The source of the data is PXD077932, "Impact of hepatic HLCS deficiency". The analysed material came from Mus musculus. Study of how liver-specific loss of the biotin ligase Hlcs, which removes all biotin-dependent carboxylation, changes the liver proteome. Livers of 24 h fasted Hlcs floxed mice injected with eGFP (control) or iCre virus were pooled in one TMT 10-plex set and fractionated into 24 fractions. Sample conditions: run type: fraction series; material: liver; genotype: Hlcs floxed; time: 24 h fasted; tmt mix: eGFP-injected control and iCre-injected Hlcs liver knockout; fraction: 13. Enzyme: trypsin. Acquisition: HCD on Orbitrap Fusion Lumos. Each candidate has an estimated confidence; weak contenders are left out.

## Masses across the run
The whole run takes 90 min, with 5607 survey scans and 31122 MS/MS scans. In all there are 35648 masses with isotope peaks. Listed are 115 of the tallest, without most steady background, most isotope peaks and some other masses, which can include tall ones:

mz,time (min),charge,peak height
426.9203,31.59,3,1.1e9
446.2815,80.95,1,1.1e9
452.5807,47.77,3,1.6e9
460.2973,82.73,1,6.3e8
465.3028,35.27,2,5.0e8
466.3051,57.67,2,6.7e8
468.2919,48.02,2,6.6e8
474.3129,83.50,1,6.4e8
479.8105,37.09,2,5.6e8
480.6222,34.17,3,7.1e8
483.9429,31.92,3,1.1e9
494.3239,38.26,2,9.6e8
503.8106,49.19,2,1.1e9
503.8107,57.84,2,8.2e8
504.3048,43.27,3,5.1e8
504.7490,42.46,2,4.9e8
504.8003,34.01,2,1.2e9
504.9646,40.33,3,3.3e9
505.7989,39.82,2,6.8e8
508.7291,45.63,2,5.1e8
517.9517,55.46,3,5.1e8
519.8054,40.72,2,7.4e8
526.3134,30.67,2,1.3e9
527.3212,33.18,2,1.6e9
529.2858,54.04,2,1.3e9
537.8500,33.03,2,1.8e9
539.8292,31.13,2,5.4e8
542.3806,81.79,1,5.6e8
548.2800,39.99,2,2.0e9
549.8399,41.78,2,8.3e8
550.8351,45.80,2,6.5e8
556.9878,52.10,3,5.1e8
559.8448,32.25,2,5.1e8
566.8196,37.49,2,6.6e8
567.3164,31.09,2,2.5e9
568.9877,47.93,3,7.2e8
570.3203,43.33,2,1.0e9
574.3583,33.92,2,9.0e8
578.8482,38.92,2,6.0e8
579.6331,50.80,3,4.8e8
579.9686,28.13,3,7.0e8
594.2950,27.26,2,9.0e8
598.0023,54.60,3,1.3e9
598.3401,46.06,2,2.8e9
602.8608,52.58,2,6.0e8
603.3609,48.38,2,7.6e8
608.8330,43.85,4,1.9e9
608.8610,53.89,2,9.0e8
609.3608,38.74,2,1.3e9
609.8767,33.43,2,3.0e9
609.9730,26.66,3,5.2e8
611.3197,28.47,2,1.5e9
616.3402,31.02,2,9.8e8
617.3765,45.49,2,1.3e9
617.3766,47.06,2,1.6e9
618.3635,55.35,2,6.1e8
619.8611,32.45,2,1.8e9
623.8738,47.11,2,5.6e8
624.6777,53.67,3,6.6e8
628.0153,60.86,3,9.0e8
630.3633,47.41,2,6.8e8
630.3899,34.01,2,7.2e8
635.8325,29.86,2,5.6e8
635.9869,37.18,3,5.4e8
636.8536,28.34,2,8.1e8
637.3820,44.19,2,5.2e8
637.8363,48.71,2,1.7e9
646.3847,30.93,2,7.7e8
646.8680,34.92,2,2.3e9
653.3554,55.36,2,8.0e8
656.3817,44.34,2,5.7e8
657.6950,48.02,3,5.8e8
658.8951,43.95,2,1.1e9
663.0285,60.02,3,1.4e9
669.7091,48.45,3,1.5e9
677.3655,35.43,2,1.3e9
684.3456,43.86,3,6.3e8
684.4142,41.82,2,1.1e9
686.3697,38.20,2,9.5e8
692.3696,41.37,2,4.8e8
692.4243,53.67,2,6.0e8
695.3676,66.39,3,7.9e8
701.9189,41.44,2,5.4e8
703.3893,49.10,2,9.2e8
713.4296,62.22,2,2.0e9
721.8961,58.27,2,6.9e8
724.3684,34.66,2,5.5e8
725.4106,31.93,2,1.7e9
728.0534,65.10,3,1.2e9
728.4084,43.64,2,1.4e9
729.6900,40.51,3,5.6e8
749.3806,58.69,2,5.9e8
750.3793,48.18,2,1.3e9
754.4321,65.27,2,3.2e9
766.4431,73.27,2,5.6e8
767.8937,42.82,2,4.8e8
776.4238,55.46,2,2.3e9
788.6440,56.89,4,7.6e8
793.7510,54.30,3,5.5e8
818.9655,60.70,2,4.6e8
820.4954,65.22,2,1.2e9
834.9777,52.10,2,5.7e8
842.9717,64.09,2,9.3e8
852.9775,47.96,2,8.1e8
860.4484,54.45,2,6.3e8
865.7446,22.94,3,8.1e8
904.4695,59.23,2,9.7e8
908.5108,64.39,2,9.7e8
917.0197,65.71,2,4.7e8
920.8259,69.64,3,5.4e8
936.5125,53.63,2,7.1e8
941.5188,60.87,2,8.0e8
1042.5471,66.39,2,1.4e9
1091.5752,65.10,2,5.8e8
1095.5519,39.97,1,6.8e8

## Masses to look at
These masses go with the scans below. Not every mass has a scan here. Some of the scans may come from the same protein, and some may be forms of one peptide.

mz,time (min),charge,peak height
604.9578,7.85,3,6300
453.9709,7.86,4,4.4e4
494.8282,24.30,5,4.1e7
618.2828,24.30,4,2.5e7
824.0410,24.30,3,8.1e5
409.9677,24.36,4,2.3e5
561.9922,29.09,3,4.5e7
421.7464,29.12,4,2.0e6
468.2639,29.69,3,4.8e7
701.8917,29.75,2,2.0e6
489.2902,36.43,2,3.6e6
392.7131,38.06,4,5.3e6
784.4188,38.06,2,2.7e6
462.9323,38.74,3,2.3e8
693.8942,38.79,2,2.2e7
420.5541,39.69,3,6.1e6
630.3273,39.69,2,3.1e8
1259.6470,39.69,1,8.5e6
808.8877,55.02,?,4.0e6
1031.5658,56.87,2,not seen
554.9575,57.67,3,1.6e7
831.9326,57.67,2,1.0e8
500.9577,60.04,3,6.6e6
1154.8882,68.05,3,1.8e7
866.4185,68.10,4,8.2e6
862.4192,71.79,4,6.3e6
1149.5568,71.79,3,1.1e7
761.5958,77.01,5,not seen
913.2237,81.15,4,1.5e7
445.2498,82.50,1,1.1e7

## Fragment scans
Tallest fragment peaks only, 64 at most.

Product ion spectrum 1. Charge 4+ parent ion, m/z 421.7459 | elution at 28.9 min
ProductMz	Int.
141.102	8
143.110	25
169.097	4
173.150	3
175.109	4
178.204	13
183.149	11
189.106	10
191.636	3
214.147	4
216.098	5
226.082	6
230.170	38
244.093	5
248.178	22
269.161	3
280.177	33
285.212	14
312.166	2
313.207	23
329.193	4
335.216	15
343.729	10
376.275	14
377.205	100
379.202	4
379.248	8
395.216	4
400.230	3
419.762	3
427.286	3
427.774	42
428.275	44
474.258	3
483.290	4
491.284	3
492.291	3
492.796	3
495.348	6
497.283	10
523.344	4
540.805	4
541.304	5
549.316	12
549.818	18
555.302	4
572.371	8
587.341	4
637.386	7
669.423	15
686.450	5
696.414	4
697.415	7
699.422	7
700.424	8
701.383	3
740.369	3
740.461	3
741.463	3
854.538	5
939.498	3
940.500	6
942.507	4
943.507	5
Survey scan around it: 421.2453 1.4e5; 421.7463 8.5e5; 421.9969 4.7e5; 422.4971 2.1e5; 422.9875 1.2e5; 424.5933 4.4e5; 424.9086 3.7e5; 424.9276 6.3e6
Peak assignments:
376.275	y1 +K[TMT6plex]
686.450	y4 +PGR
343.729	y4^2
379.248	y5^2 +A
854.538	y6 +P
427.774	y6^2
492.291	y7^2 +E
549.316	y8^2 +N
377.205	b1 +[TMT6plex]-M[Oxidation]
474.258	b2 +P
587.341	b3 +I
701.383	b4 +N
572.371	y3-17
669.423	y4-17
335.216	y4-17^2
740.461	y5-17
483.290	y7-18^2
540.805	y8-17^2
523.344	b3-64
637.386	b4-64
230.170	intact tag
428.275	y6^2+i
492.796	y7^2+i
541.304	y8-17^2+i
Proposed peptide: [TMT6plex]-M[Oxidation]PINEPAPGRK[TMT6plex] (near certain)
Protein: 4-hydroxyphenylpyruvate dioxygenase (Hpd, P49429)

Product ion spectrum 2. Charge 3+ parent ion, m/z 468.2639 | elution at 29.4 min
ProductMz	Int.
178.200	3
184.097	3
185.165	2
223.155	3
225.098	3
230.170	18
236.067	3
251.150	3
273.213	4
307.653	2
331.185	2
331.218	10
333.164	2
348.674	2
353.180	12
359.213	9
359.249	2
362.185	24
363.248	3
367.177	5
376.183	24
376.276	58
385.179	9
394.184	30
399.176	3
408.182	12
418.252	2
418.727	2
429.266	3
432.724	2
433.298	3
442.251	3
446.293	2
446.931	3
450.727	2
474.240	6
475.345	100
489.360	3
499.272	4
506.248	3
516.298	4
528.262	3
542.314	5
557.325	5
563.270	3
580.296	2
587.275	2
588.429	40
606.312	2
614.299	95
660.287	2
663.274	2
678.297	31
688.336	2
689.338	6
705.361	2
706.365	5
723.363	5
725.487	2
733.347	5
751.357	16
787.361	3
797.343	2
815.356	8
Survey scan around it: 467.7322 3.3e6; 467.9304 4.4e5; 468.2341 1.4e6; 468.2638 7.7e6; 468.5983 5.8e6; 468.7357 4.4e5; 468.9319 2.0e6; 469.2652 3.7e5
Peak assignments:
376.276	y1 +K[TMT6plex]
475.345	y2 +V
588.429	y3 +L
725.487	y4 +H
363.248	y4^2
359.213	b1 +[TMT6plex]-E
506.248	b2 +M[Oxidation]
563.270	b3 +G
678.297	b4 +D
815.356	b5 +H
408.182	b5^2
359.249	y1-17
442.251	b2-64
499.272	b3-64
614.299	b4-64
660.287	b4-18
751.357	b5-64
797.343	b5-18
399.176	b5-18^2
331.218	a1
787.361	a5
446.931	prec-64^3
223.155	int. HL-28
251.150	int. HL
230.170	intact tag
Proposed peptide: [TMT6plex]-EM[Oxidation]GDHLVK[TMT6plex] (near certain)
Protein: 4-hydroxyphenylpyruvate dioxygenase (Hpd, P49429)

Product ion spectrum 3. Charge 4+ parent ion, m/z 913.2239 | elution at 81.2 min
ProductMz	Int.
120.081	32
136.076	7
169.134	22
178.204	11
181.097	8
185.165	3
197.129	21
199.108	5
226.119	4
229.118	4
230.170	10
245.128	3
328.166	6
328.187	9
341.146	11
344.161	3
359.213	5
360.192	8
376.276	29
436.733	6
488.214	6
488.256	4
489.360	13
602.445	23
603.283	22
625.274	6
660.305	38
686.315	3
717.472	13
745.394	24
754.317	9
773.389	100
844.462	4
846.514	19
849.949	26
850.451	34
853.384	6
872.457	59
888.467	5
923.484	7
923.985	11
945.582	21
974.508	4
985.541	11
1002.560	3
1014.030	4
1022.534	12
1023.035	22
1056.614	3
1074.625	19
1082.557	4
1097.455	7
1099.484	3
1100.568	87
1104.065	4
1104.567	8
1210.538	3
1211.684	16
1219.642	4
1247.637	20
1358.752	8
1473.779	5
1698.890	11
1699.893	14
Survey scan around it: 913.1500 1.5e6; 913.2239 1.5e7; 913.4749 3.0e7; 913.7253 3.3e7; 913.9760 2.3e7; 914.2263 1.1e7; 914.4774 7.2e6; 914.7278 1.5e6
Peak assignments:
376.276	y1 +K[TMT6plex]
489.360	y2 +I
602.445	y3 +L
717.472	y4 +D
846.514	y5 +E
945.582	y6 +V
1074.625	y7 +E
1211.684	y8 +H
1358.752	y9 +F
1473.779	y10 +D
1698.890	y12 +PQ
849.949	y12^2
923.484	y13^2 +F
1022.534	y15^2 +PT
1104.065	y16^2 +Y
359.213	b1 +[TMT6plex]-E
488.256	b2 +E
603.283	b3 +D
660.305	b4 +G
773.389	b5 +I
872.457	b6 +V
985.541	b7 +L
1100.568	b8 +D
1247.637	b9 +F
1056.614	y7-18
1082.557	b8-18
745.394	a5
844.462	a6
1219.642	a9
169.134	int. PV-28
181.097	int. PT-18
197.129	int. PV
199.108	int. PT
226.119	int. PQ
229.118	int. LD
245.128	int. FP
328.187	int. VLD
341.146	int. PQD
360.192	int. PVY
488.214	int. FPQD
625.274	int. PQDFH
686.315	int. PTFPQD
754.317	int. PQDFHE
120.081	Imm-F
136.076	Imm-Y
230.170	intact tag
850.451	y12^2+i
923.985	y13^2+i
1023.035	y15^2+i
1104.567	y16^2+i
1699.893	y12+i
Proposed peptide: [TMT6plex]-EEDGIVLDFPVYPTFPQDFHEVEDLIK[TMT6plex] (near certain)
Protein: Phenazine biosynthesis-like domain-containing protein 2 (Pbld2, Q9CXN7)

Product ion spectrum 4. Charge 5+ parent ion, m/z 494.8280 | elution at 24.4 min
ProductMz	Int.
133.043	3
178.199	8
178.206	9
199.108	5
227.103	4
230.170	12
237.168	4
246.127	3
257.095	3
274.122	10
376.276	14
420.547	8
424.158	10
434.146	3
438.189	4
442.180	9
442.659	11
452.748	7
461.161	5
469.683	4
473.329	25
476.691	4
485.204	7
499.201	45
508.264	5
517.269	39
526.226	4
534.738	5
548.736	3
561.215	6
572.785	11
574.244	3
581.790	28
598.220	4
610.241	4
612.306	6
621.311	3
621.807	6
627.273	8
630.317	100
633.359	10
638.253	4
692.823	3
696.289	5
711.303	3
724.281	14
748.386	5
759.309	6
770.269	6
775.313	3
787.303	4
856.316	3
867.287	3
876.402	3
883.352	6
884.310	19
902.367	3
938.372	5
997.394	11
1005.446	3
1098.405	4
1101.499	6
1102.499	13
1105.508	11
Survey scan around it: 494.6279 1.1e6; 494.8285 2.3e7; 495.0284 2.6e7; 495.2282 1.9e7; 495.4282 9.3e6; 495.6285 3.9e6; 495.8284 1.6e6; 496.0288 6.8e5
Peak assignments:
376.276	y1 +K[TMT6plex]
473.329	y2 +P
237.168	y2^2
633.359	y3 +C[Carbamidomethyl]
748.386	y4 +D
452.748	y5^2 +R
517.269	y6^2 +E
581.790	y7^2 +E
630.317	y8^2 +P
420.547	y8^3
274.122	b2 +IC[Carbamidomethyl]
574.244	b4 +YH
711.303	b5 +H
883.352	b7 +GD
442.180	b7^2
997.394	b8 +N
499.201	b8^2
548.736	b9^2 +V
508.264	y6-18^2
572.785	y7-18^2
621.311	y8-18^2
621.807	y8-17^2
246.127	a2
199.108	int. PE-28
227.103	int. PE
424.158	int. HGDN
438.189	int. YHH
461.161	int. C[Carbamidomethyl]YH
598.220	int. C[Carbamidomethyl]YHH
627.273	int. PEERD
787.303	int. PEERDC[Carbamidomethyl]
133.043	Imm-C(cam)
230.170	intact tag
Proposed peptide: IC[Carbamidomethyl]YHHGDNVDPEERDC[Carbamidomethyl]PK[TMT6plex] (near certain)
Protein: Peroxisomal sarcosine oxidase (Pipox, Q9D826)

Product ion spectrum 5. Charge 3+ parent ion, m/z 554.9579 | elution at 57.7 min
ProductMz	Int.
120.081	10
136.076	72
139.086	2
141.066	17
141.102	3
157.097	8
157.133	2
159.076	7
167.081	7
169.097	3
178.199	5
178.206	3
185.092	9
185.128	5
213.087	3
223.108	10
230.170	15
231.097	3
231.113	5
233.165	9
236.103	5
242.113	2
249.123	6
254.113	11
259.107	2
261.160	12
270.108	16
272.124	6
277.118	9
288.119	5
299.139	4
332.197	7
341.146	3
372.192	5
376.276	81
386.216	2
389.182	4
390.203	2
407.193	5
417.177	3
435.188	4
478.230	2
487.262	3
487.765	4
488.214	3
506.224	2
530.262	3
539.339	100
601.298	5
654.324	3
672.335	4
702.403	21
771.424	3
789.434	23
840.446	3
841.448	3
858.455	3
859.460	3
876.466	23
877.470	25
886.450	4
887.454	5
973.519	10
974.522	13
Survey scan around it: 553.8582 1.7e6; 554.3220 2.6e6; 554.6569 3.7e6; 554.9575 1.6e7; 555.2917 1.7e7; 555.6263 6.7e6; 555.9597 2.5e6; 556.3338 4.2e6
Peak assignments:
376.276	y1 +K[TMT6plex]
539.339	y2 +Y
702.403	y3 +Y
789.434	y4 +S
876.466	y5 +S
973.519	y6 +P
487.262	y6^2
159.076	b2 +GT
288.119	b3 +E
435.188	b4 +F
771.424	y4-18
386.216	y4-18^2
858.455	y5-18
141.066	b2-18
270.108	b3-18
417.177	b4-18
530.262	b5-18
601.298	b6-18
672.335	b7-18
407.193	a4
141.102	int. AP-28
157.097	int. PS-28
157.133	int. LA-28
167.081	int. PS-18
169.097	int. AP
185.092	int. PS
185.128	int. LA
213.087	int. TE-18
231.097	int. TE
233.165	int. FL-28
249.123	int. EF-28
254.113	int. PSS-18
259.107	int. EF-18
261.160	int. FL
272.124	int. PSS
277.118	int. EF
332.197	int. FLA
372.192	int. EFL-18
390.203	int. EFL
120.081	Imm-F
136.076	Imm-Y
230.170	intact tag
487.765	y6^2+i
859.460	y5-18+i
877.470	y5+i
Proposed peptide: GTEFLAAPSSYYK[TMT6plex] (near certain)
Protein: 4-hydroxyphenylpyruvate dioxygenase (Hpd, P49429)

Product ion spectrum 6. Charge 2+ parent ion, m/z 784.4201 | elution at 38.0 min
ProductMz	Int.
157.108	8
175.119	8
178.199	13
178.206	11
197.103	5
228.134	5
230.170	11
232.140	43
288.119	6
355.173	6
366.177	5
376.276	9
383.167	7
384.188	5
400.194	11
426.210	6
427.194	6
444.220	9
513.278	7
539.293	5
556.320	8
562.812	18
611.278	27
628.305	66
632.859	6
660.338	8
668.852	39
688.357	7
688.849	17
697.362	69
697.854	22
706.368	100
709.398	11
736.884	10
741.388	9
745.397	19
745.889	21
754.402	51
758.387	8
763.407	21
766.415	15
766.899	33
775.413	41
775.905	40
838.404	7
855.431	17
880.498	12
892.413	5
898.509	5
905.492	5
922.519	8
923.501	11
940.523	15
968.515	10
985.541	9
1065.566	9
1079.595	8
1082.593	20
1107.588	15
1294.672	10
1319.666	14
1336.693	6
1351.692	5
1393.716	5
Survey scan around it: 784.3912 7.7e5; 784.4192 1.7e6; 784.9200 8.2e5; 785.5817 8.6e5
Peak assignments:
175.119	y1 +R
232.140	y2 +G
444.220	y4 +PD
706.368	y13^2
400.194	b4
513.278	b5 +L
628.305	b6 +D
741.388	b7 +I
855.431	b8 +N
968.515	b9 +L
562.812	b10^2 +R
1336.693	b12 +PD
668.852	b12^2
1393.716	b13 +G
697.362	b13^2
157.108	y1-18
426.210	y4-18
427.194	y4-17
922.519	y8-18
923.501	y8-17
697.854	y13-17^2
197.103	b2-17
383.167	b4-17
611.278	b6-17
838.404	b8-17
1107.588	b10-17
1319.666	b12-17
660.338	b12-17^2
688.357	b13-18^2
688.849	b13-17^2
940.523	a9
775.413	prec-18^2
775.905	prec-17^2
228.134	int. IN
Proposed peptide: RGGELDINLRPDGR (near certain)
Protein: Phenazine biosynthesis-like domain-containing protein 2 (Pbld2, Q9CXN7)

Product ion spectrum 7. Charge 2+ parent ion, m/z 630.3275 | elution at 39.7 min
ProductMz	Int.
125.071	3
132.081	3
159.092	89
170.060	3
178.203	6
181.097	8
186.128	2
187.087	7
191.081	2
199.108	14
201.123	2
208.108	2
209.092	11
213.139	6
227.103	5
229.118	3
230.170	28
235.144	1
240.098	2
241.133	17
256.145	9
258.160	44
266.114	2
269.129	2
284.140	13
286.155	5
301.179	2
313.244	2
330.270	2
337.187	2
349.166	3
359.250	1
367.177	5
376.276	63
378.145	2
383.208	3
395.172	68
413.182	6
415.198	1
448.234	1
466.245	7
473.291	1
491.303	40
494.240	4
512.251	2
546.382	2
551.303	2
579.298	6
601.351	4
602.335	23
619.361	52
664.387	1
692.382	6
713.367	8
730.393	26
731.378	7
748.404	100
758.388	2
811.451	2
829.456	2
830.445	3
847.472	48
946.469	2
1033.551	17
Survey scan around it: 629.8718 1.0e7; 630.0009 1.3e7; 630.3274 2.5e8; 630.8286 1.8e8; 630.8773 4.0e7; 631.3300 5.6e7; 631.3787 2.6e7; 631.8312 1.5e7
Peak assignments:
376.276	y1 +K[TMT6plex]
491.303	y2 +D
619.361	y3 +Q
748.404	y4 +E
847.472	y5 +V
1033.551	y6 +W
227.103	b2 +EP
413.182	b3 +W
512.251	b4 +V
359.250	y1-17
473.291	y2-18
601.351	y3-18
602.335	y3-17
730.393	y4-18
731.378	y4-17
829.456	y5-18
830.445	y5-17
209.092	b2-18
395.172	b3-18
494.240	b4-18
199.108	a2
201.123	int. VE-28
229.118	int. VE
256.145	int. PW-28
258.160	int. WV-28
284.140	int. PW
286.155	int. WV
383.208	int. PWV
415.198	int. WVE
159.092	Imm-W
230.170	intact tag
Proposed peptide: EPWVEQDK[TMT6plex] (near certain)
Protein: 4-hydroxyphenylpyruvate dioxygenase (Hpd, P49429)

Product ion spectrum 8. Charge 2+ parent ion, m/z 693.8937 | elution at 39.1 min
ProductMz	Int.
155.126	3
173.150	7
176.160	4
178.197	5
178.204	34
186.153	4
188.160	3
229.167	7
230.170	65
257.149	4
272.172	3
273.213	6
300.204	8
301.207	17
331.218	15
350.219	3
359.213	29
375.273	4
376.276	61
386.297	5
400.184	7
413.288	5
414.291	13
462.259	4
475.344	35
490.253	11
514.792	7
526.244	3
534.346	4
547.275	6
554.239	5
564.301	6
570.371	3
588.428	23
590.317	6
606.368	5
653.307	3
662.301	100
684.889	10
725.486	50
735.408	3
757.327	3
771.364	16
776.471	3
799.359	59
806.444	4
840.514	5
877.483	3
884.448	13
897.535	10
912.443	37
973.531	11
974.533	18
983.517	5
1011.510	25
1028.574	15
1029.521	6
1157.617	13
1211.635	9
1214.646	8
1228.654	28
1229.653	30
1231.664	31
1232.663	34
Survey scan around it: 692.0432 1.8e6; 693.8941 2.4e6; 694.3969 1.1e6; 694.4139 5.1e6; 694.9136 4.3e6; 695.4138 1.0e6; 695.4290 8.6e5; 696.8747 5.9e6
Relative to scan 2, the neutral mass is about 16.00 Da lighter. Shared peaks include that scan's b1, y1, y2, y3 and y4. Moved by the same mass, divided by the ion's charge: that scan's b2 to 490.253, b3 to 547.275, b4 to 662.301, b5 to 799.359, b5^2 to 400.184.
Peak assignments:
376.276	y1 +K[TMT6plex]
475.344	y2 +V
588.428	y3 +L
725.486	y4 +H
840.514	y5 +D
897.535	y6 +G
1028.574	y7 +M
514.792	y7^2
359.213	b1 +[TMT6plex]-E
490.253	b2 +M
547.275	b3 +G
662.301	b4 +D
799.359	b5 +H
400.184	b5^2
912.443	b6 +L
1011.510	b7 +V
331.218	a1
462.259	a2
771.364	a5
884.448	a6
983.517	a7
684.889	prec-18^2
350.219	int. HLV
230.170	intact tag
Proposed peptide: [TMT6plex]-EMGDHLVK[TMT6plex] (near certain)
Protein: 4-hydroxyphenylpyruvate dioxygenase (Hpd, P49429)
Looks chimeric with: [TMT6plex]-ALPAAETEK[TMT6plex] (2+), giving b2 414.291, y3 606.368, y4 735.408, y5 806.444, y6 877.483, y7 974.533

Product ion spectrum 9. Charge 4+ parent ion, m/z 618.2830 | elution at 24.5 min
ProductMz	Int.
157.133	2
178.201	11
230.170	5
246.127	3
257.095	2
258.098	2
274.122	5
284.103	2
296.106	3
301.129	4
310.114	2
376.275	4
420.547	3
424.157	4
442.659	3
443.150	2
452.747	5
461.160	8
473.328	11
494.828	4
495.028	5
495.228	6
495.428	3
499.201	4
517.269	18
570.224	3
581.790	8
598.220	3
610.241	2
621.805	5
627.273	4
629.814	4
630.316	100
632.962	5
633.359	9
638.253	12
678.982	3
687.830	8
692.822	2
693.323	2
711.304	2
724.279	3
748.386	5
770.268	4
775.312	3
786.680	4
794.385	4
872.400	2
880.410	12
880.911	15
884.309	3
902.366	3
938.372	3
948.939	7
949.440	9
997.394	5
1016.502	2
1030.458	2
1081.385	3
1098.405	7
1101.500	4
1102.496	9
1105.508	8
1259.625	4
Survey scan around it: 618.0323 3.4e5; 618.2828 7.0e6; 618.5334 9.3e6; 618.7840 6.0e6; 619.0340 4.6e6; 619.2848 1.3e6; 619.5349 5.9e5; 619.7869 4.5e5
Same neutral mass as scan 4, at another charge and at about the same time. Shared peaks include that scan's y2, y3, y4, y5^2, y6^2, y7^2, y8^2 and y8^3.
Peak assignments:
376.275	y1 +K[TMT6plex]
473.328	y2 +P
633.359	y3 +C[Carbamidomethyl]
748.386	y4 +D
452.747	y5^2 +R
517.269	y6^2 +E
581.790	y7^2 +E
1259.625	y8 +P
630.316	y8^2
420.547	y8^3
687.830	y9^2 +D
794.385	y11^2 +NV
880.410	y13^2 +GD
948.939	y14^2 +H
632.962	y14^3
274.122	b2 +IC[Carbamidomethyl]
711.304	b5 +YHH
997.394	b8 +GDN
499.201	b8^2
1016.502	y6-17
621.805	y8-17^2
775.312	b13-17^2
246.127	a2
301.129	int. YH
310.114	int. HGD
424.157	int. HGDN
461.160	int. C[Carbamidomethyl]YH
598.220	int. C[Carbamidomethyl]YHH
627.273	int. PEERD
230.170	intact tag
880.911	y13^2+i
949.440	y14^2+i
Proposed peptide: IC[Carbamidomethyl]YHHGDNVDPEERDC[Carbamidomethyl]PK[TMT6plex] (near certain)
Protein: Peroxisomal sarcosine oxidase (Pipox, Q9D826)

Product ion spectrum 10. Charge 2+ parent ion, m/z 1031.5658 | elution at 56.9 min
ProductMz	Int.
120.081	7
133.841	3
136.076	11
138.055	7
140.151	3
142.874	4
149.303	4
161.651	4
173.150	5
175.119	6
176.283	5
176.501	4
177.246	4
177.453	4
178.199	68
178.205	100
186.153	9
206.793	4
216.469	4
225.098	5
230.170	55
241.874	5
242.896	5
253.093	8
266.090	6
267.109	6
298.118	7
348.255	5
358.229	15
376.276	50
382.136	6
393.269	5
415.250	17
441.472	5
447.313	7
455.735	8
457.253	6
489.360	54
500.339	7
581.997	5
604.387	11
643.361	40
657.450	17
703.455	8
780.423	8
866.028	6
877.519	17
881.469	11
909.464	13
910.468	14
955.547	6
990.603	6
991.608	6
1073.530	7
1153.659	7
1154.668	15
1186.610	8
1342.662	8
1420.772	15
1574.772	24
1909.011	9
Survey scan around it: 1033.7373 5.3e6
Peak assignments:
376.276	y1 +K[TMT6plex]
489.360	y2 +L
604.387	y3 +D
703.455	y4 +V
877.519	y6 +SS
990.603	y7 +L
1153.659	y8 +Y
358.229	b1 +[TMT6plex]-Q
415.250	b2 +G
643.361	b4 +ID
780.423	b5 +H
909.464	b6 +E
500.339	a3
881.469	a6
382.136	int. DHE
136.076	Imm-Y
230.170	intact tag
910.468	b6+i
991.608	y7+i
Proposed peptide: [TMT6plex]-QGIDHEYLSSVDLK[TMT6plex] (near certain)
Protein: Peroxisomal sarcosine oxidase (Pipox, Q9D826)

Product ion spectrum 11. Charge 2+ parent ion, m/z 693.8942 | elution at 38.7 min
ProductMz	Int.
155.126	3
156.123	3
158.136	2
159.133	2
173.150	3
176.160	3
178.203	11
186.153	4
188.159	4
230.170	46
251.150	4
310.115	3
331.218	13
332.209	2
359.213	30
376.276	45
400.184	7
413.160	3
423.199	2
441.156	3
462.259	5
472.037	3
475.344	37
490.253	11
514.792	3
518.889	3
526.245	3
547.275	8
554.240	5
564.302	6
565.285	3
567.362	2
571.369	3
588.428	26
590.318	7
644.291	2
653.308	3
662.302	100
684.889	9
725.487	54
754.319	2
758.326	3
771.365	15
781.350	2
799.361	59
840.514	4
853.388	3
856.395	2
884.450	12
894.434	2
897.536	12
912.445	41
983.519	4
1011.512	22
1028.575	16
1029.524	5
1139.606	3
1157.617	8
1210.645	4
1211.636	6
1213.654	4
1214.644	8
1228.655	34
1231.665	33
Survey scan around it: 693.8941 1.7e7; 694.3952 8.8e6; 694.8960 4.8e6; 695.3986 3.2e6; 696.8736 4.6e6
Same precursor as scan 8 and at about the same time. The peaks in common include that scan's y1, y2, y3, y4, y5, y6, y7 and y7^2.
Peak assignments:
376.276	y1 +K[TMT6plex]
475.344	y2 +V
588.428	y3 +L
725.487	y4 +H
840.514	y5 +D
897.536	y6 +G
1028.575	y7 +M
514.792	y7^2
359.213	b1 +[TMT6plex]-E
490.253	b2 +M
547.275	b3 +G
662.302	b4 +D
799.361	b5 +H
400.184	b5^2
912.445	b6 +L
1011.512	b7 +V
644.291	b4-18
781.350	b5-18
894.434	b6-18
331.218	a1
462.259	a2
771.365	a5
884.450	a6
983.519	a7
684.889	prec-18^2
251.150	int. HL
310.115	int. GDH
423.199	int. GDHL
441.156	int. MGDH
230.170	intact tag
Proposed peptide: [TMT6plex]-EMGDHLVK[TMT6plex] (near certain)
Protein: 4-hydroxyphenylpyruvate dioxygenase (Hpd, P49429)

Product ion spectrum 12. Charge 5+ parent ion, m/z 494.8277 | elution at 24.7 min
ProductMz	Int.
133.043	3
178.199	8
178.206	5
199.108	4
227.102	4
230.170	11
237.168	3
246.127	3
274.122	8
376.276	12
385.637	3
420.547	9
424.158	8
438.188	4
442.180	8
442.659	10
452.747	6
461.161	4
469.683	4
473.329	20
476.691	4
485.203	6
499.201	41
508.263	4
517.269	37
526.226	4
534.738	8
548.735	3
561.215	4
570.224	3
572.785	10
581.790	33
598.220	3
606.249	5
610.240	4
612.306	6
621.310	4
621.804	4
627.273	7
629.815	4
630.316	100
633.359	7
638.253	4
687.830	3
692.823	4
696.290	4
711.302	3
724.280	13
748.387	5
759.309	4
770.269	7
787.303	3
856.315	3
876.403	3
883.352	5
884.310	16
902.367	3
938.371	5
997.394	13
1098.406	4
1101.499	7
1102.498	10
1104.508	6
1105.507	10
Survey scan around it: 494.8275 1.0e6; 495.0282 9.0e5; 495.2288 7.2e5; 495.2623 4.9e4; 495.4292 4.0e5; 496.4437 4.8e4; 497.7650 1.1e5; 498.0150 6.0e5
The same neutral mass as scan 9, at another charge and at about the same time. The peaks in common include that scan's y3, y4, y5^2, y6^2, y7^2, y8^2, y8^3 and y9^2.
Peak assignments:
376.276	y1 +K[TMT6plex]
473.329	y2 +P
237.168	y2^2
633.359	y3 +C[Carbamidomethyl]
748.387	y4 +D
452.747	y5^2 +R
517.269	y6^2 +E
581.790	y7^2 +E
630.316	y8^2 +P
420.547	y8^3
687.830	y9^2 +D
274.122	b2 +IC[Carbamidomethyl]
711.302	b5 +YHH
883.352	b7 +GD
442.180	b7^2
997.394	b8 +N
499.201	b8^2
548.735	b9^2 +V
606.249	b10^2 +D
508.263	y6-18^2
572.785	y7-18^2
621.310	y8-18^2
621.804	y8-17^2
246.127	a2
199.108	int. PE-28
227.102	int. PE
424.158	int. HGDN
438.188	int. YHH
461.161	int. C[Carbamidomethyl]YH
598.220	int. C[Carbamidomethyl]YHH
627.273	int. PEERD
787.303	int. PEERDC[Carbamidomethyl]
133.043	Imm-C(cam)
230.170	intact tag
Proposed peptide: IC[Carbamidomethyl]YHHGDNVDPEERDC[Carbamidomethyl]PK[TMT6plex] (near certain)
Protein: Peroxisomal sarcosine oxidase (Pipox, Q9D826)

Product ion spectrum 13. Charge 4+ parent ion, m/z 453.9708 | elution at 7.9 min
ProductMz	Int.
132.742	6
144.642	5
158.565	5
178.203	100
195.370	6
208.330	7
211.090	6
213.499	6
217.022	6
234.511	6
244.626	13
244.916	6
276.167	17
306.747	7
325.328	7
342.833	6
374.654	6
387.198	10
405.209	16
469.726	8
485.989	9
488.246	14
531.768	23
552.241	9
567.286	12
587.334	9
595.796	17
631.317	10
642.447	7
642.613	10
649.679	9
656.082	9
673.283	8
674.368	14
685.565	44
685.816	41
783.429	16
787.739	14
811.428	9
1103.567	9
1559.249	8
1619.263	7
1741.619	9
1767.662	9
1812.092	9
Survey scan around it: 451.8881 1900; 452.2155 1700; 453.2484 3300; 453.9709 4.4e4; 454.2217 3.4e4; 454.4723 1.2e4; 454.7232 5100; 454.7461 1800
Peak assignments:
276.167	y2 +TR
405.209	y3 +E
552.241	y4 +M[Oxidation]
587.334	b4
674.368	b5 +S
811.428	b6 +H
531.768	b9^2 +HGG
567.286	b10^2 +A
595.796	b11^2 +G
631.317	b12^2 +A
387.198	y3-18
488.246	y4-64
783.429	a6
Proposed peptide: [TMT6plex]-AATNSHHGGAGAM[Oxidation]ETR (near certain)
Protein: Bcl2-associated agonist of cell death (Bad, Q61337)

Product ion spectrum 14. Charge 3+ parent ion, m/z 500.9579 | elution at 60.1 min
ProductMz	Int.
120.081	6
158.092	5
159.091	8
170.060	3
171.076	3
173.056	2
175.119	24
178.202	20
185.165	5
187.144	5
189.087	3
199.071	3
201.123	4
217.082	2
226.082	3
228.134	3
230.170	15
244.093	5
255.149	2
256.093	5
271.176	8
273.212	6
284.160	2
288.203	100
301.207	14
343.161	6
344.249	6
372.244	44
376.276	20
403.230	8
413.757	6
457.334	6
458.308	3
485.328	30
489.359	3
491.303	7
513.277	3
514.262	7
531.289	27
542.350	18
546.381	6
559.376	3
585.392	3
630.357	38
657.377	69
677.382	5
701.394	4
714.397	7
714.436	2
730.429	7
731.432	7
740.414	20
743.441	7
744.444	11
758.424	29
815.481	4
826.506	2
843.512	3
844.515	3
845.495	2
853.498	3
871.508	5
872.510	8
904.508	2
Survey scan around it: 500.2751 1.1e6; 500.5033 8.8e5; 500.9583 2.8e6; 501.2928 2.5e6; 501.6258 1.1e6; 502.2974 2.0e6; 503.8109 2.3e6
Peak assignments:
175.119	y1 +R
288.203	y2 +I
403.230	y3 +D
531.289	y4 +Q
630.357	y5 +V
743.441	y6 +L
301.207	b1 +[TMT6plex]-A
372.244	b2 +A
485.328	b3 +I
542.350	b4 +G
657.377	b5 +D
758.424	b6 +T
871.508	b7 +L
158.092	y1-17
271.176	y2-17
513.277	y4-18
514.262	y4-17
740.414	b6-18
853.498	b7-18
273.212	a1
344.249	a2
457.334	a3
730.429	a6
843.512	a7
173.056	int. GD
189.087	int. DT-28
199.071	int. DT-18
217.082	int. DT
228.134	int. VQ
244.093	int. QD
343.161	int. VQD
230.170	intact tag
Proposed peptide: [TMT6plex]-AAIGDTLVQDIR (near certain)
Protein: Phenazine biosynthesis-like domain-containing protein 2 (Pbld2, Q9CXN7) (or a close relative)

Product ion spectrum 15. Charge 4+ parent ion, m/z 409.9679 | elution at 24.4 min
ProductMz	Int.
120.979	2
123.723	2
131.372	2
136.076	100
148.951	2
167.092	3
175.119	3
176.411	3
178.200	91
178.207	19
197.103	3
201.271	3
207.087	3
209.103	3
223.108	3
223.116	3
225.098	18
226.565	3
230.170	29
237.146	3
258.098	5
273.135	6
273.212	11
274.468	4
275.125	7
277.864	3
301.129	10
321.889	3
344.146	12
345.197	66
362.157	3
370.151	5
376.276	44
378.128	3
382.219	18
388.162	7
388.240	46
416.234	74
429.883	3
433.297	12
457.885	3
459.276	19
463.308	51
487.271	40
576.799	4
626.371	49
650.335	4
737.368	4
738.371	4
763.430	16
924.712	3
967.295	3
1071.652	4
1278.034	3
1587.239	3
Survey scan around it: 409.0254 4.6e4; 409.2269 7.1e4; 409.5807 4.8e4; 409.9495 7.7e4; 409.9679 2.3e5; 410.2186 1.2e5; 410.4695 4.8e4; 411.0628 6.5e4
Peak assignments:
376.276	y1 +K[TMT6plex]
463.308	y2 +S
626.371	y3 +Y
763.430	y4 +H
382.219	y4^2
345.197	b1 +[TMT6plex]-D
416.234	b2 +A
487.271	b3 +A
650.335	b4 +Y
737.368	b5 +S
388.240	a2
459.276	a3
197.103	int. SH-28
207.087	int. SH-18
225.098	int. SH
273.135	int. HY-28
275.125	int. HH
301.129	int. HY
344.146	int. SHH-18
362.157	int. SHH
370.151	int. YSH-18
388.162	int. YSH
136.076	Imm-Y
230.170	intact tag
Proposed peptide: [TMT6plex]-DAAYSHHYSK[TMT6plex] (near certain)
Protein: Protein mono-ADP-ribosyltransferase PARP12 (Parp12, Q8BZ20)

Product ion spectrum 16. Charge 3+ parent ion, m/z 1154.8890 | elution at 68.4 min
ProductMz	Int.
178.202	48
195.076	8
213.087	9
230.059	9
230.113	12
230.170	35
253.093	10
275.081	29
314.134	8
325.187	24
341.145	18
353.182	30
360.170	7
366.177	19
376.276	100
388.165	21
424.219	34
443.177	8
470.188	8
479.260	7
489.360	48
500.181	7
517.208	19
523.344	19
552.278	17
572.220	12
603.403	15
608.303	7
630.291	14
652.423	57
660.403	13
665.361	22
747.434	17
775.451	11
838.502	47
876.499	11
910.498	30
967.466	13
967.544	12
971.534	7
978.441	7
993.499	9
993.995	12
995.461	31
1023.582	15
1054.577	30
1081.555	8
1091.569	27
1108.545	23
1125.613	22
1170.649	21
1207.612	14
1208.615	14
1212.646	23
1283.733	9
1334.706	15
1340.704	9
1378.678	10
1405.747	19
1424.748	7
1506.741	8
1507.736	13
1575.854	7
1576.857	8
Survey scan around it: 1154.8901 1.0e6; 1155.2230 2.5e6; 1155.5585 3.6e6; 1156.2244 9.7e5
Peak assignments:
376.276	y1 +K[TMT6plex]
489.360	y2 +L
652.423	y3 +Y
838.502	y4 +W
967.544	y5 +E
1054.577	y6 +S
1125.613	y7 +A
1212.646	y8 +S
1340.704	y9 +Q
275.081	b2 +C[Carbamidomethyl]N
388.165	b3 +L
517.208	b4 +E
630.291	b5 +I
995.461	b8 +IDH
1108.545	b9 +I
1207.612	b10 +V
1378.678	b12 +GN
1506.741	b13 +Q
500.181	b4-17
978.441	b8-17
360.170	a3
967.466	a8
213.087	int. PD
253.093	int. DH
341.145	int. QPD
366.177	int. IDH
470.188	int. PDQE
479.260	int. IIDH
230.170	intact tag
1208.615	b10+i
1507.736	b13+i
Proposed peptide: C[Carbamidomethyl]NLEIIDHIVGNQPDQEM[Oxidation]QSASEWYLK[TMT6plex] (very likely)
Protein: 4-hydroxyphenylpyruvate dioxygenase (Hpd, P49429)

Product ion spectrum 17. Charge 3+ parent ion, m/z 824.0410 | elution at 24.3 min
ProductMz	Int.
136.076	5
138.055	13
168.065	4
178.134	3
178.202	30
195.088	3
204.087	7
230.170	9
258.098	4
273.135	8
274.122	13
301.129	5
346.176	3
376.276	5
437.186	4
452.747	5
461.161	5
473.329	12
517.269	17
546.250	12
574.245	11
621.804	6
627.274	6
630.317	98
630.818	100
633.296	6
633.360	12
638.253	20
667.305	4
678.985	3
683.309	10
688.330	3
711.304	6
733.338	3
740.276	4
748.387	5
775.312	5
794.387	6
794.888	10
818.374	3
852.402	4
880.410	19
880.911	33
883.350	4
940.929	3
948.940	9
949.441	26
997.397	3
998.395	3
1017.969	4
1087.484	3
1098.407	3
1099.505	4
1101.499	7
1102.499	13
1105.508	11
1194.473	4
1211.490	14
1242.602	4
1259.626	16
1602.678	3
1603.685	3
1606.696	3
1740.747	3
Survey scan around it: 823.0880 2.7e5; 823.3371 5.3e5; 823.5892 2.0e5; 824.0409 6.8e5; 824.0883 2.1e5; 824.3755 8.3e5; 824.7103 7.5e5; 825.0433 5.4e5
The same neutral mass as scan 12, in a different charge state and at about the same time. The peaks in common include that scan's b8, y1, y2, y3, y4, y5^2, y6^2 and y8^2.
Peak assignments:
376.276	y1 +K[TMT6plex]
473.329	y2 +P
633.360	y3 +C[Carbamidomethyl]
748.387	y4 +D
452.747	y5^2 +R
517.269	y6^2 +E
1259.626	y8 +PE
630.317	y8^2
794.387	y11^2 +NVD
880.410	y13^2 +GD
948.940	y14^2 +H
274.122	b2 +IC[Carbamidomethyl]
437.186	b3 +Y
574.245	b4 +H
711.304	b5 +H
883.350	b7 +GD
997.397	b8 +N
1211.490	b10 +VD
1242.602	y8-17
621.804	y8-17^2
1194.473	b10-17
775.312	b13-17^2
546.250	a4
683.309	a5
818.374	prec-17^3
195.088	int. HG
273.135	int. YH-28
301.129	int. YH
461.161	int. C[Carbamidomethyl]YH
627.274	int. PEERD
136.076	Imm-Y
230.170	intact tag
630.818	y8^2+i
794.888	y11^2+i
880.911	y13^2+i
998.395	b8+i
Proposed peptide: IC[Carbamidomethyl]YHHGDNVDPEERDC[Carbamidomethyl]PK[TMT6plex] (near certain)
Protein: Peroxisomal sarcosine oxidase (Pipox, Q9D826)

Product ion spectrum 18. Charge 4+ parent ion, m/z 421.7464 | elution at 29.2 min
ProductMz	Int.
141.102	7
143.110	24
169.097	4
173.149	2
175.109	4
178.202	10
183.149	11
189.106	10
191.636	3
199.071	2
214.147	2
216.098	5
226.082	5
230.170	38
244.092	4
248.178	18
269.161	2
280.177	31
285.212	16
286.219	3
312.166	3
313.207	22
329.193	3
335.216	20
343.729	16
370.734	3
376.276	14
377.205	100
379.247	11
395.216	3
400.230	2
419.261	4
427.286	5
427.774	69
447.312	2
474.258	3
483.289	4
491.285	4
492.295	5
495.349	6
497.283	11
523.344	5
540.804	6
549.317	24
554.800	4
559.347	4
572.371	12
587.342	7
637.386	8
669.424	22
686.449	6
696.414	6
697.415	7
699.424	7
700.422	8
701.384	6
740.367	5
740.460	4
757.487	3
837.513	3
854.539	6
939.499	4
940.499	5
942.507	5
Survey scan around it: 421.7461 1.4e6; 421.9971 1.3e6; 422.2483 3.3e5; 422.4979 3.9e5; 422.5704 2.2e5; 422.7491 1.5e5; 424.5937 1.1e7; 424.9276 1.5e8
Same precursor as scan 1 and at about the same time. Recurring here: that scan's y1, y4, y4^2, y5^2, y6, y6^2, y7^2 and y8^2.
Peak assignments:
376.276	y1 +K[TMT6plex]
686.449	y4 +PGR
343.729	y4^2
757.487	y5 +A
379.247	y5^2
854.539	y6 +P
427.774	y6^2
492.295	y7^2 +E
549.317	y8^2 +N
377.205	b1 +[TMT6plex]-M[Oxidation]
474.258	b2 +P
587.342	b3 +I
701.384	b4 +N
572.371	y3-17
669.424	y4-17
335.216	y4-17^2
740.460	y5-17
370.734	y5-17^2
837.513	y6-17
419.261	y6-17^2
483.289	y7-18^2
540.804	y8-17^2
523.344	b3-64
637.386	b4-64
559.347	a3
141.102	int. PA-28
169.097	int. PA
216.098	int. NE-28
226.082	int. NE-18
244.092	int. NE
230.170	intact tag
Proposed peptide: [TMT6plex]-M[Oxidation]PINEPAPGRK[TMT6plex] (near certain)
Protein: 4-hydroxyphenylpyruvate dioxygenase (Hpd, P49429)

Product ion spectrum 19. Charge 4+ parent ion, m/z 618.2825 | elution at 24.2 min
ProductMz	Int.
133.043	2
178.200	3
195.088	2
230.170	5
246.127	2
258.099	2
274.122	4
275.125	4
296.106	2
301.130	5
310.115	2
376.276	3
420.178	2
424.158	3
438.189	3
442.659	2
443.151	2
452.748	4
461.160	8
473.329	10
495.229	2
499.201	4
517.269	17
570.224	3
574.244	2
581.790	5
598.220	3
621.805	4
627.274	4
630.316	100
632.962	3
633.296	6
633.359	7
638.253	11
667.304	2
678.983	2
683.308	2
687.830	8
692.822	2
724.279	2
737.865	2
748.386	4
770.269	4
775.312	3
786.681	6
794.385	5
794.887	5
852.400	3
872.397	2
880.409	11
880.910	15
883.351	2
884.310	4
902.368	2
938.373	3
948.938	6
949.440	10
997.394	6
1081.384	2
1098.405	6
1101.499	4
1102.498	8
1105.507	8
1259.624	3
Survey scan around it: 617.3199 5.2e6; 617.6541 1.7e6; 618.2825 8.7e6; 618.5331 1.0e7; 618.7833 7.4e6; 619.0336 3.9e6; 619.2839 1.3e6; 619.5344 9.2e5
Same neutral mass as scan 17, at another charge and at about the same time. Recurring here: scan 17's y4, y5^2, y6^2, y8, y8^2, y11^2, y13^2 and y14^2.
Peak assignments:
376.276	y1 +K[TMT6plex]
473.329	y2 +P
633.359	y3 +C[Carbamidomethyl]
748.386	y4 +D
452.748	y5^2 +R
517.269	y6^2 +E
581.790	y7^2 +E
1259.624	y8 +P
630.316	y8^2
687.830	y9^2 +D
794.385	y11^2 +NV
880.409	y13^2 +GD
948.938	y14^2 +H
632.962	y14^3
274.122	b2 +IC[Carbamidomethyl]
574.244	b4 +YH
883.351	b7 +HGD
997.394	b8 +N
499.201	b8^2
621.805	y8-17^2
246.127	a2
195.088	int. HG
275.125	int. HH
301.130	int. YH
310.115	int. HGD
424.158	int. HGDN
438.189	int. YHH
461.160	int. C[Carbamidomethyl]YH
598.220	int. C[Carbamidomethyl]YHH
627.274	int. PEERD
133.043	Imm-C(cam)
230.170	intact tag
633.296	y14^3+i
794.887	y11^2+i
880.910	y13^2+i
949.440	y14^2+i
Proposed peptide: IC[Carbamidomethyl]YHHGDNVDPEERDC[Carbamidomethyl]PK[TMT6plex] (near certain)
Protein: Peroxisomal sarcosine oxidase (Pipox, Q9D826)

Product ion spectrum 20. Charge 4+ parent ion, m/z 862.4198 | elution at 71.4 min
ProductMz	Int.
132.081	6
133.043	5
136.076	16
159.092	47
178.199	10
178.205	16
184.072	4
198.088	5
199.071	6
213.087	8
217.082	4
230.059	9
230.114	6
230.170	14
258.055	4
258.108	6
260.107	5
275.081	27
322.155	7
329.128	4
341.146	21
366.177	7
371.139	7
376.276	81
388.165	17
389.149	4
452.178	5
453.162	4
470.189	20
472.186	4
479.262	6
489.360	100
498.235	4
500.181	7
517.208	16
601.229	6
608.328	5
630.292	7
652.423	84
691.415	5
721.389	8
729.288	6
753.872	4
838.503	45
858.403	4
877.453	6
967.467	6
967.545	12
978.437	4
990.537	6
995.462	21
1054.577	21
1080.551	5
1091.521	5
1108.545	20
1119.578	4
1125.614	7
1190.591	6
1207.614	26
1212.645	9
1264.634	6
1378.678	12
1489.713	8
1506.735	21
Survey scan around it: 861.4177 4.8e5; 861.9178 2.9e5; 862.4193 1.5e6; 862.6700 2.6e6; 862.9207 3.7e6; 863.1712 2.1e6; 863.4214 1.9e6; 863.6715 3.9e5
Relative to scan 16, this peptide measures about 16.00 Da lighter. Shared peaks include scan 16's y1, y2, y3, y4, y5, y6, y7 and y8.
Peak assignments:
376.276	y1 +K[TMT6plex]
489.360	y2 +L
652.423	y3 +Y
838.503	y4 +W
967.545	y5 +E
1054.577	y6 +S
1125.614	y7 +A
1212.645	y8 +S
275.081	b2 +C[Carbamidomethyl]N
388.165	b3 +L
517.208	b4 +E
630.292	b5 +I
858.403	b7 +ID
995.462	b8 +H
498.235	b8^2
1108.545	b9 +I
1207.614	b10 +V
1264.634	b11 +G
1378.678	b12 +N
1506.735	b13 +Q
753.872	b13^2
258.055	b2-17
371.139	b3-17
500.181	b4-17
978.437	b8-17
1091.521	b9-17
1190.591	b10-17
1489.713	b13-17
133.043	a1
967.467	a8
1080.551	a9
199.071	int. SE-18
213.087	int. PD
217.082	int. SE
230.114	int. QE-28
258.108	int. QE
260.107	int. MQ
341.146	int. QPD
366.177	int. IDH
389.149	int. QEM
470.189	int. PDQE
479.262	int. IIDH
601.229	int. PDQEM
729.288	int. PDQEMQ
136.076	Imm-Y
159.092	Imm-W
230.170	intact tag
Proposed peptide: C[Carbamidomethyl]NLEIIDHIVGNQPDQEMQSASEWYLK[TMT6plex] (near certain)
Protein: 4-hydroxyphenylpyruvate dioxygenase (Hpd, P49429)

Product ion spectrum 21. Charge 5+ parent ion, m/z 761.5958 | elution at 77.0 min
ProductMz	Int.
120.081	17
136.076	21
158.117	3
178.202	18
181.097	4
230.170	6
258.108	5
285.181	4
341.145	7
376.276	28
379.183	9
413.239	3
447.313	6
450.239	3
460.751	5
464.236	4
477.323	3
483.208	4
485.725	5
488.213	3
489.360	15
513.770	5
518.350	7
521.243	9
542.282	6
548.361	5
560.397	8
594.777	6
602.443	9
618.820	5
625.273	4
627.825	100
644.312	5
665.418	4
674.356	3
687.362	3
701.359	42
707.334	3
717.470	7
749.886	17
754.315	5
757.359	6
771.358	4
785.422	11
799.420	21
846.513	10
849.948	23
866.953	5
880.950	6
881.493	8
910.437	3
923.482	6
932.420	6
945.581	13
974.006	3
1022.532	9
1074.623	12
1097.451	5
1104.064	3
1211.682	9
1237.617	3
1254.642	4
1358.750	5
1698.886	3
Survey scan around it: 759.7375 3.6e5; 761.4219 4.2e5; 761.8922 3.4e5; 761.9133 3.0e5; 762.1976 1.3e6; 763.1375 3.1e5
Against scan 3, the neutral mass is about 154.08 Da heavier. The peaks in common include scan 3's y7, y8, y9, y12, y12^2, y13^2, y15^2 and y16^2. Shifted by that mass: scan 3's b3 to 757.359 (b6 here), b8 to 1254.642 (b11 here).
Peak assignments:
376.276	y1 +K[TMT6plex]
489.360	y2 +I
602.443	y3 +L
717.470	y4 +D
846.513	y5 +E
945.581	y6 +V
1074.623	y7 +E
1211.682	y8 +H
1358.750	y9 +F
1698.886	y12 +PQD
849.948	y12^2
923.482	y13^2 +F
974.006	y14^2 +T
1022.532	y15^2 +P
1104.064	y16^2 +Y
757.359	b6
379.183	b6^2
464.236	b8^2 +GI
513.770	b9^2 +V
1254.642	b11 +LD
627.825	b11^2
701.359	b12^2 +F
749.886	b13^2 +P
799.420	b14^2 +V
880.950	b15^2 +Y
910.437	b8-17
1237.617	b11-17
618.820	b11-18^2
341.145	int. PQD
488.213	int. FPQD
625.273	int. PQDFH
754.315	int. PQDFHE
120.081	Imm-F
136.076	Imm-Y
230.170	intact tag
Proposed peptide: ARREEDGIVLDFPVYPTFPQDFHEVEDLIK[TMT6plex] (near certain)
Protein: Phenazine biosynthesis-like domain-containing protein 2 (Pbld2, Q9CXN7)

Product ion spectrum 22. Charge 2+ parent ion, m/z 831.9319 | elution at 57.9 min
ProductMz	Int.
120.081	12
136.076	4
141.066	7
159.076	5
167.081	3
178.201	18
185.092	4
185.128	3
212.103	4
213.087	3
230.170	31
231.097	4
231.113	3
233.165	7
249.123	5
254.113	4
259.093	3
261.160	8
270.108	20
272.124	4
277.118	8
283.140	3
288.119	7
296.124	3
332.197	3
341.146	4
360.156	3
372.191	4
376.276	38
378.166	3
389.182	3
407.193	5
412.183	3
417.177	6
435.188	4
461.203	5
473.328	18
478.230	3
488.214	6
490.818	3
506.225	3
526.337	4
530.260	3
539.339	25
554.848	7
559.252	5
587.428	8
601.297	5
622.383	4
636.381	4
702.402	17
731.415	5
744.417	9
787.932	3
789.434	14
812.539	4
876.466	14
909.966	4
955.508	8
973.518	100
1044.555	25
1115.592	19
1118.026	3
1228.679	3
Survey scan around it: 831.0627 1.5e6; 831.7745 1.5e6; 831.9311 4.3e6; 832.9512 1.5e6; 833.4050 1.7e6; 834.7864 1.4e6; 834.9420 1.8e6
The same neutral mass as scan 5, at another charge and at about the same time. Recurring here: scan 5's b3, b4, y1, y2, y3, y4, y5 and y6.
Peak assignments:
376.276	y1 +K[TMT6plex]
539.339	y2 +Y
702.402	y3 +Y
789.434	y4 +S
876.466	y5 +S
973.518	y6 +P
1044.555	y7 +A
1115.592	y8 +A
1228.679	y9 +L
159.076	b2 +GT
288.119	b3 +E
435.188	b4 +F
955.508	y6-18
141.066	b2-18
270.108	b3-18
417.177	b4-18
530.260	b5-18
601.297	b6-18
407.193	a4
167.081	int. PS-18
185.092	int. PS
185.128	int. LA
213.087	int. TE-18
231.097	int. TE
233.165	int. FL-28
249.123	int. EF-28
254.113	int. PSS-18
261.160	int. FL
272.124	int. PSS
277.118	int. EF
332.197	int. FLA
360.156	int. TEF-18
378.166	int. TEF
120.081	Imm-F
136.076	Imm-Y
230.170	intact tag
Proposed peptide: GTEFLAAPSSYYK[TMT6plex] (near certain)
Protein: 4-hydroxyphenylpyruvate dioxygenase (Hpd, P49429)

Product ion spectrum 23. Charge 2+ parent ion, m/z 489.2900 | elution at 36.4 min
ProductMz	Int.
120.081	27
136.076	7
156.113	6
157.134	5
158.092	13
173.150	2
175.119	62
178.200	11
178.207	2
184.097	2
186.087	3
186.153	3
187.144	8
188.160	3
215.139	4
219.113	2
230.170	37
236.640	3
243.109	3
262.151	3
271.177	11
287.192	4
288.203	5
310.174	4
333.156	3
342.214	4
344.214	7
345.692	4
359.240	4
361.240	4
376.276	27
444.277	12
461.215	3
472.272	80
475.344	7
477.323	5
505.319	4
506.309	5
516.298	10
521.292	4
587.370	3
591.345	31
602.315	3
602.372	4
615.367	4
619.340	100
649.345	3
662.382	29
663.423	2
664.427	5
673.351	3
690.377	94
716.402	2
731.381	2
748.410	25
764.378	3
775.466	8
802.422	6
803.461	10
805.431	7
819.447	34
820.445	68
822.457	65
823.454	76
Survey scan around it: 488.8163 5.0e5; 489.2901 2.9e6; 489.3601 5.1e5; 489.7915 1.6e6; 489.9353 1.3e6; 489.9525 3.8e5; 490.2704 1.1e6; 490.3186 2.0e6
Peak assignments:
175.119	y1 +R
288.203	y2 +I
359.240	y3 +A
506.309	y4 +F
287.192	b1 +[TMT6plex]-G
344.214	b2 +G
472.272	b3 +Q
619.340	b4 +F
690.377	b5 +A
803.461	b6 +I
158.092	y1-17
271.177	y2-17
342.214	y3-17
602.315	b4-17
673.351	b5-17
444.277	a3
591.345	a4
662.382	a5
775.466	a6
186.087	int. GQ
219.113	int. FA
333.156	int. GQF
120.081	Imm-F
230.170	intact tag
Proposed peptide: [TMT6plex]-GGQFAIR (near certain)
Protein: Mitochondrial import receptor subunit TOM7 homolog (Tomm7, Q9D173)

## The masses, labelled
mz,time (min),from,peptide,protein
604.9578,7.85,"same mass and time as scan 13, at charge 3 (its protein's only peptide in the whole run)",[TMT6plex]-AATNSHHGGAGAM[Oxidation]ETR,Bad (rests on one peptide)
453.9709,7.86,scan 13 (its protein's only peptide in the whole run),[TMT6plex]-AATNSHHGGAGAM[Oxidation]ETR,Bad (rests on one peptide)
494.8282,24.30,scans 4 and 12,IC[Carbamidomethyl]YHHGDNVDPEERDC[Carbamidomethyl]PK[TMT6plex],Pipox
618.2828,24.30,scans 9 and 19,IC[Carbamidomethyl]YHHGDNVDPEERDC[Carbamidomethyl]PK[TMT6plex],Pipox
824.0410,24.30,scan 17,IC[Carbamidomethyl]YHHGDNVDPEERDC[Carbamidomethyl]PK[TMT6plex],Pipox
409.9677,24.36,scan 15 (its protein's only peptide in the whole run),[TMT6plex]-DAAYSHHYSK[TMT6plex],Parp12 (rests on one peptide)
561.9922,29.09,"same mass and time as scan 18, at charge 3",[TMT6plex]-M[Oxidation]PINEPAPGRK[TMT6plex],Hpd
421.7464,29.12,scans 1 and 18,[TMT6plex]-M[Oxidation]PINEPAPGRK[TMT6plex],Hpd
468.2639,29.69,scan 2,[TMT6plex]-EM[Oxidation]GDHLVK[TMT6plex],Hpd
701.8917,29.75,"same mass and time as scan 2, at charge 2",[TMT6plex]-EM[Oxidation]GDHLVK[TMT6plex],Hpd
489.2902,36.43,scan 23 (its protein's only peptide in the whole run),[TMT6plex]-GGQFAIR,Tomm7 (rests on one peptide)
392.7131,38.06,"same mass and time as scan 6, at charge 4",RGGELDINLRPDGR,Pbld2
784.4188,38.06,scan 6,RGGELDINLRPDGR,Pbld2
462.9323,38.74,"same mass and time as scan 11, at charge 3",[TMT6plex]-EMGDHLVK[TMT6plex],Hpd
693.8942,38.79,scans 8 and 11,[TMT6plex]-EMGDHLVK[TMT6plex],Hpd
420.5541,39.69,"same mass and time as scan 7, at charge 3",EPWVEQDK[TMT6plex],Hpd
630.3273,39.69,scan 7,EPWVEQDK[TMT6plex],Hpd
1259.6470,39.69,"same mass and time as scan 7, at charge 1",EPWVEQDK[TMT6plex],Hpd
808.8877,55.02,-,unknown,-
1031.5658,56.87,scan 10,[TMT6plex]-QGIDHEYLSSVDLK[TMT6plex],Pipox
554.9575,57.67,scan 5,GTEFLAAPSSYYK[TMT6plex],Hpd
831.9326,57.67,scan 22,GTEFLAAPSSYYK[TMT6plex],Hpd
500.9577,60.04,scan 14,[TMT6plex]-AAIGDTLVQDIR,Pbld2 (or a close relative)
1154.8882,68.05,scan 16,C[Carbamidomethyl]NLEIIDHIVGNQPDQEM[Oxidation]QSASEWYLK[TMT6plex],Hpd
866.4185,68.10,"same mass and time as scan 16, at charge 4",C[Carbamidomethyl]NLEIIDHIVGNQPDQEM[Oxidation]QSASEWYLK[TMT6plex],Hpd
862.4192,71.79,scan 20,C[Carbamidomethyl]NLEIIDHIVGNQPDQEMQSASEWYLK[TMT6plex],Hpd
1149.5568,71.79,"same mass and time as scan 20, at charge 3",C[Carbamidomethyl]NLEIIDHIVGNQPDQEMQSASEWYLK[TMT6plex],Hpd
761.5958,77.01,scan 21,ARREEDGIVLDFPVYPTFPQDFHEVEDLIK[TMT6plex],Pbld2
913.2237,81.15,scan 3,[TMT6plex]-EEDGIVLDFPVYPTFPQDFHEVEDLIK[TMT6plex],Pbld2
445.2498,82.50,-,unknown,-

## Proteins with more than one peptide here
- Scans 1, 2, 5, 7, 8, 11, 16, 18, 20 and 22: 5 peptides of 4-hydroxyphenylpyruvate dioxygenase (Hpd, P49429). These scans cover residues 81-88, 120-127, 176-202, 238-248 and 285-297 of its 393 residues.
- Scans 3, 6, 14 and 21: 4 peptides of Phenazine biosynthesis-like domain-containing protein 2 (Pbld2, Q9CXN7). These scans cover residues 112-153 and 258-271 of its 288 residues. 1 of the peptides could also come from a close relative.
- Scans 4, 9, 10, 12, 17 and 19: 2 peptides of Peroxisomal sarcosine oxidase (Pipox, Q9D826). These scans cover residues 113-126 and 270-287 of its 390 residues.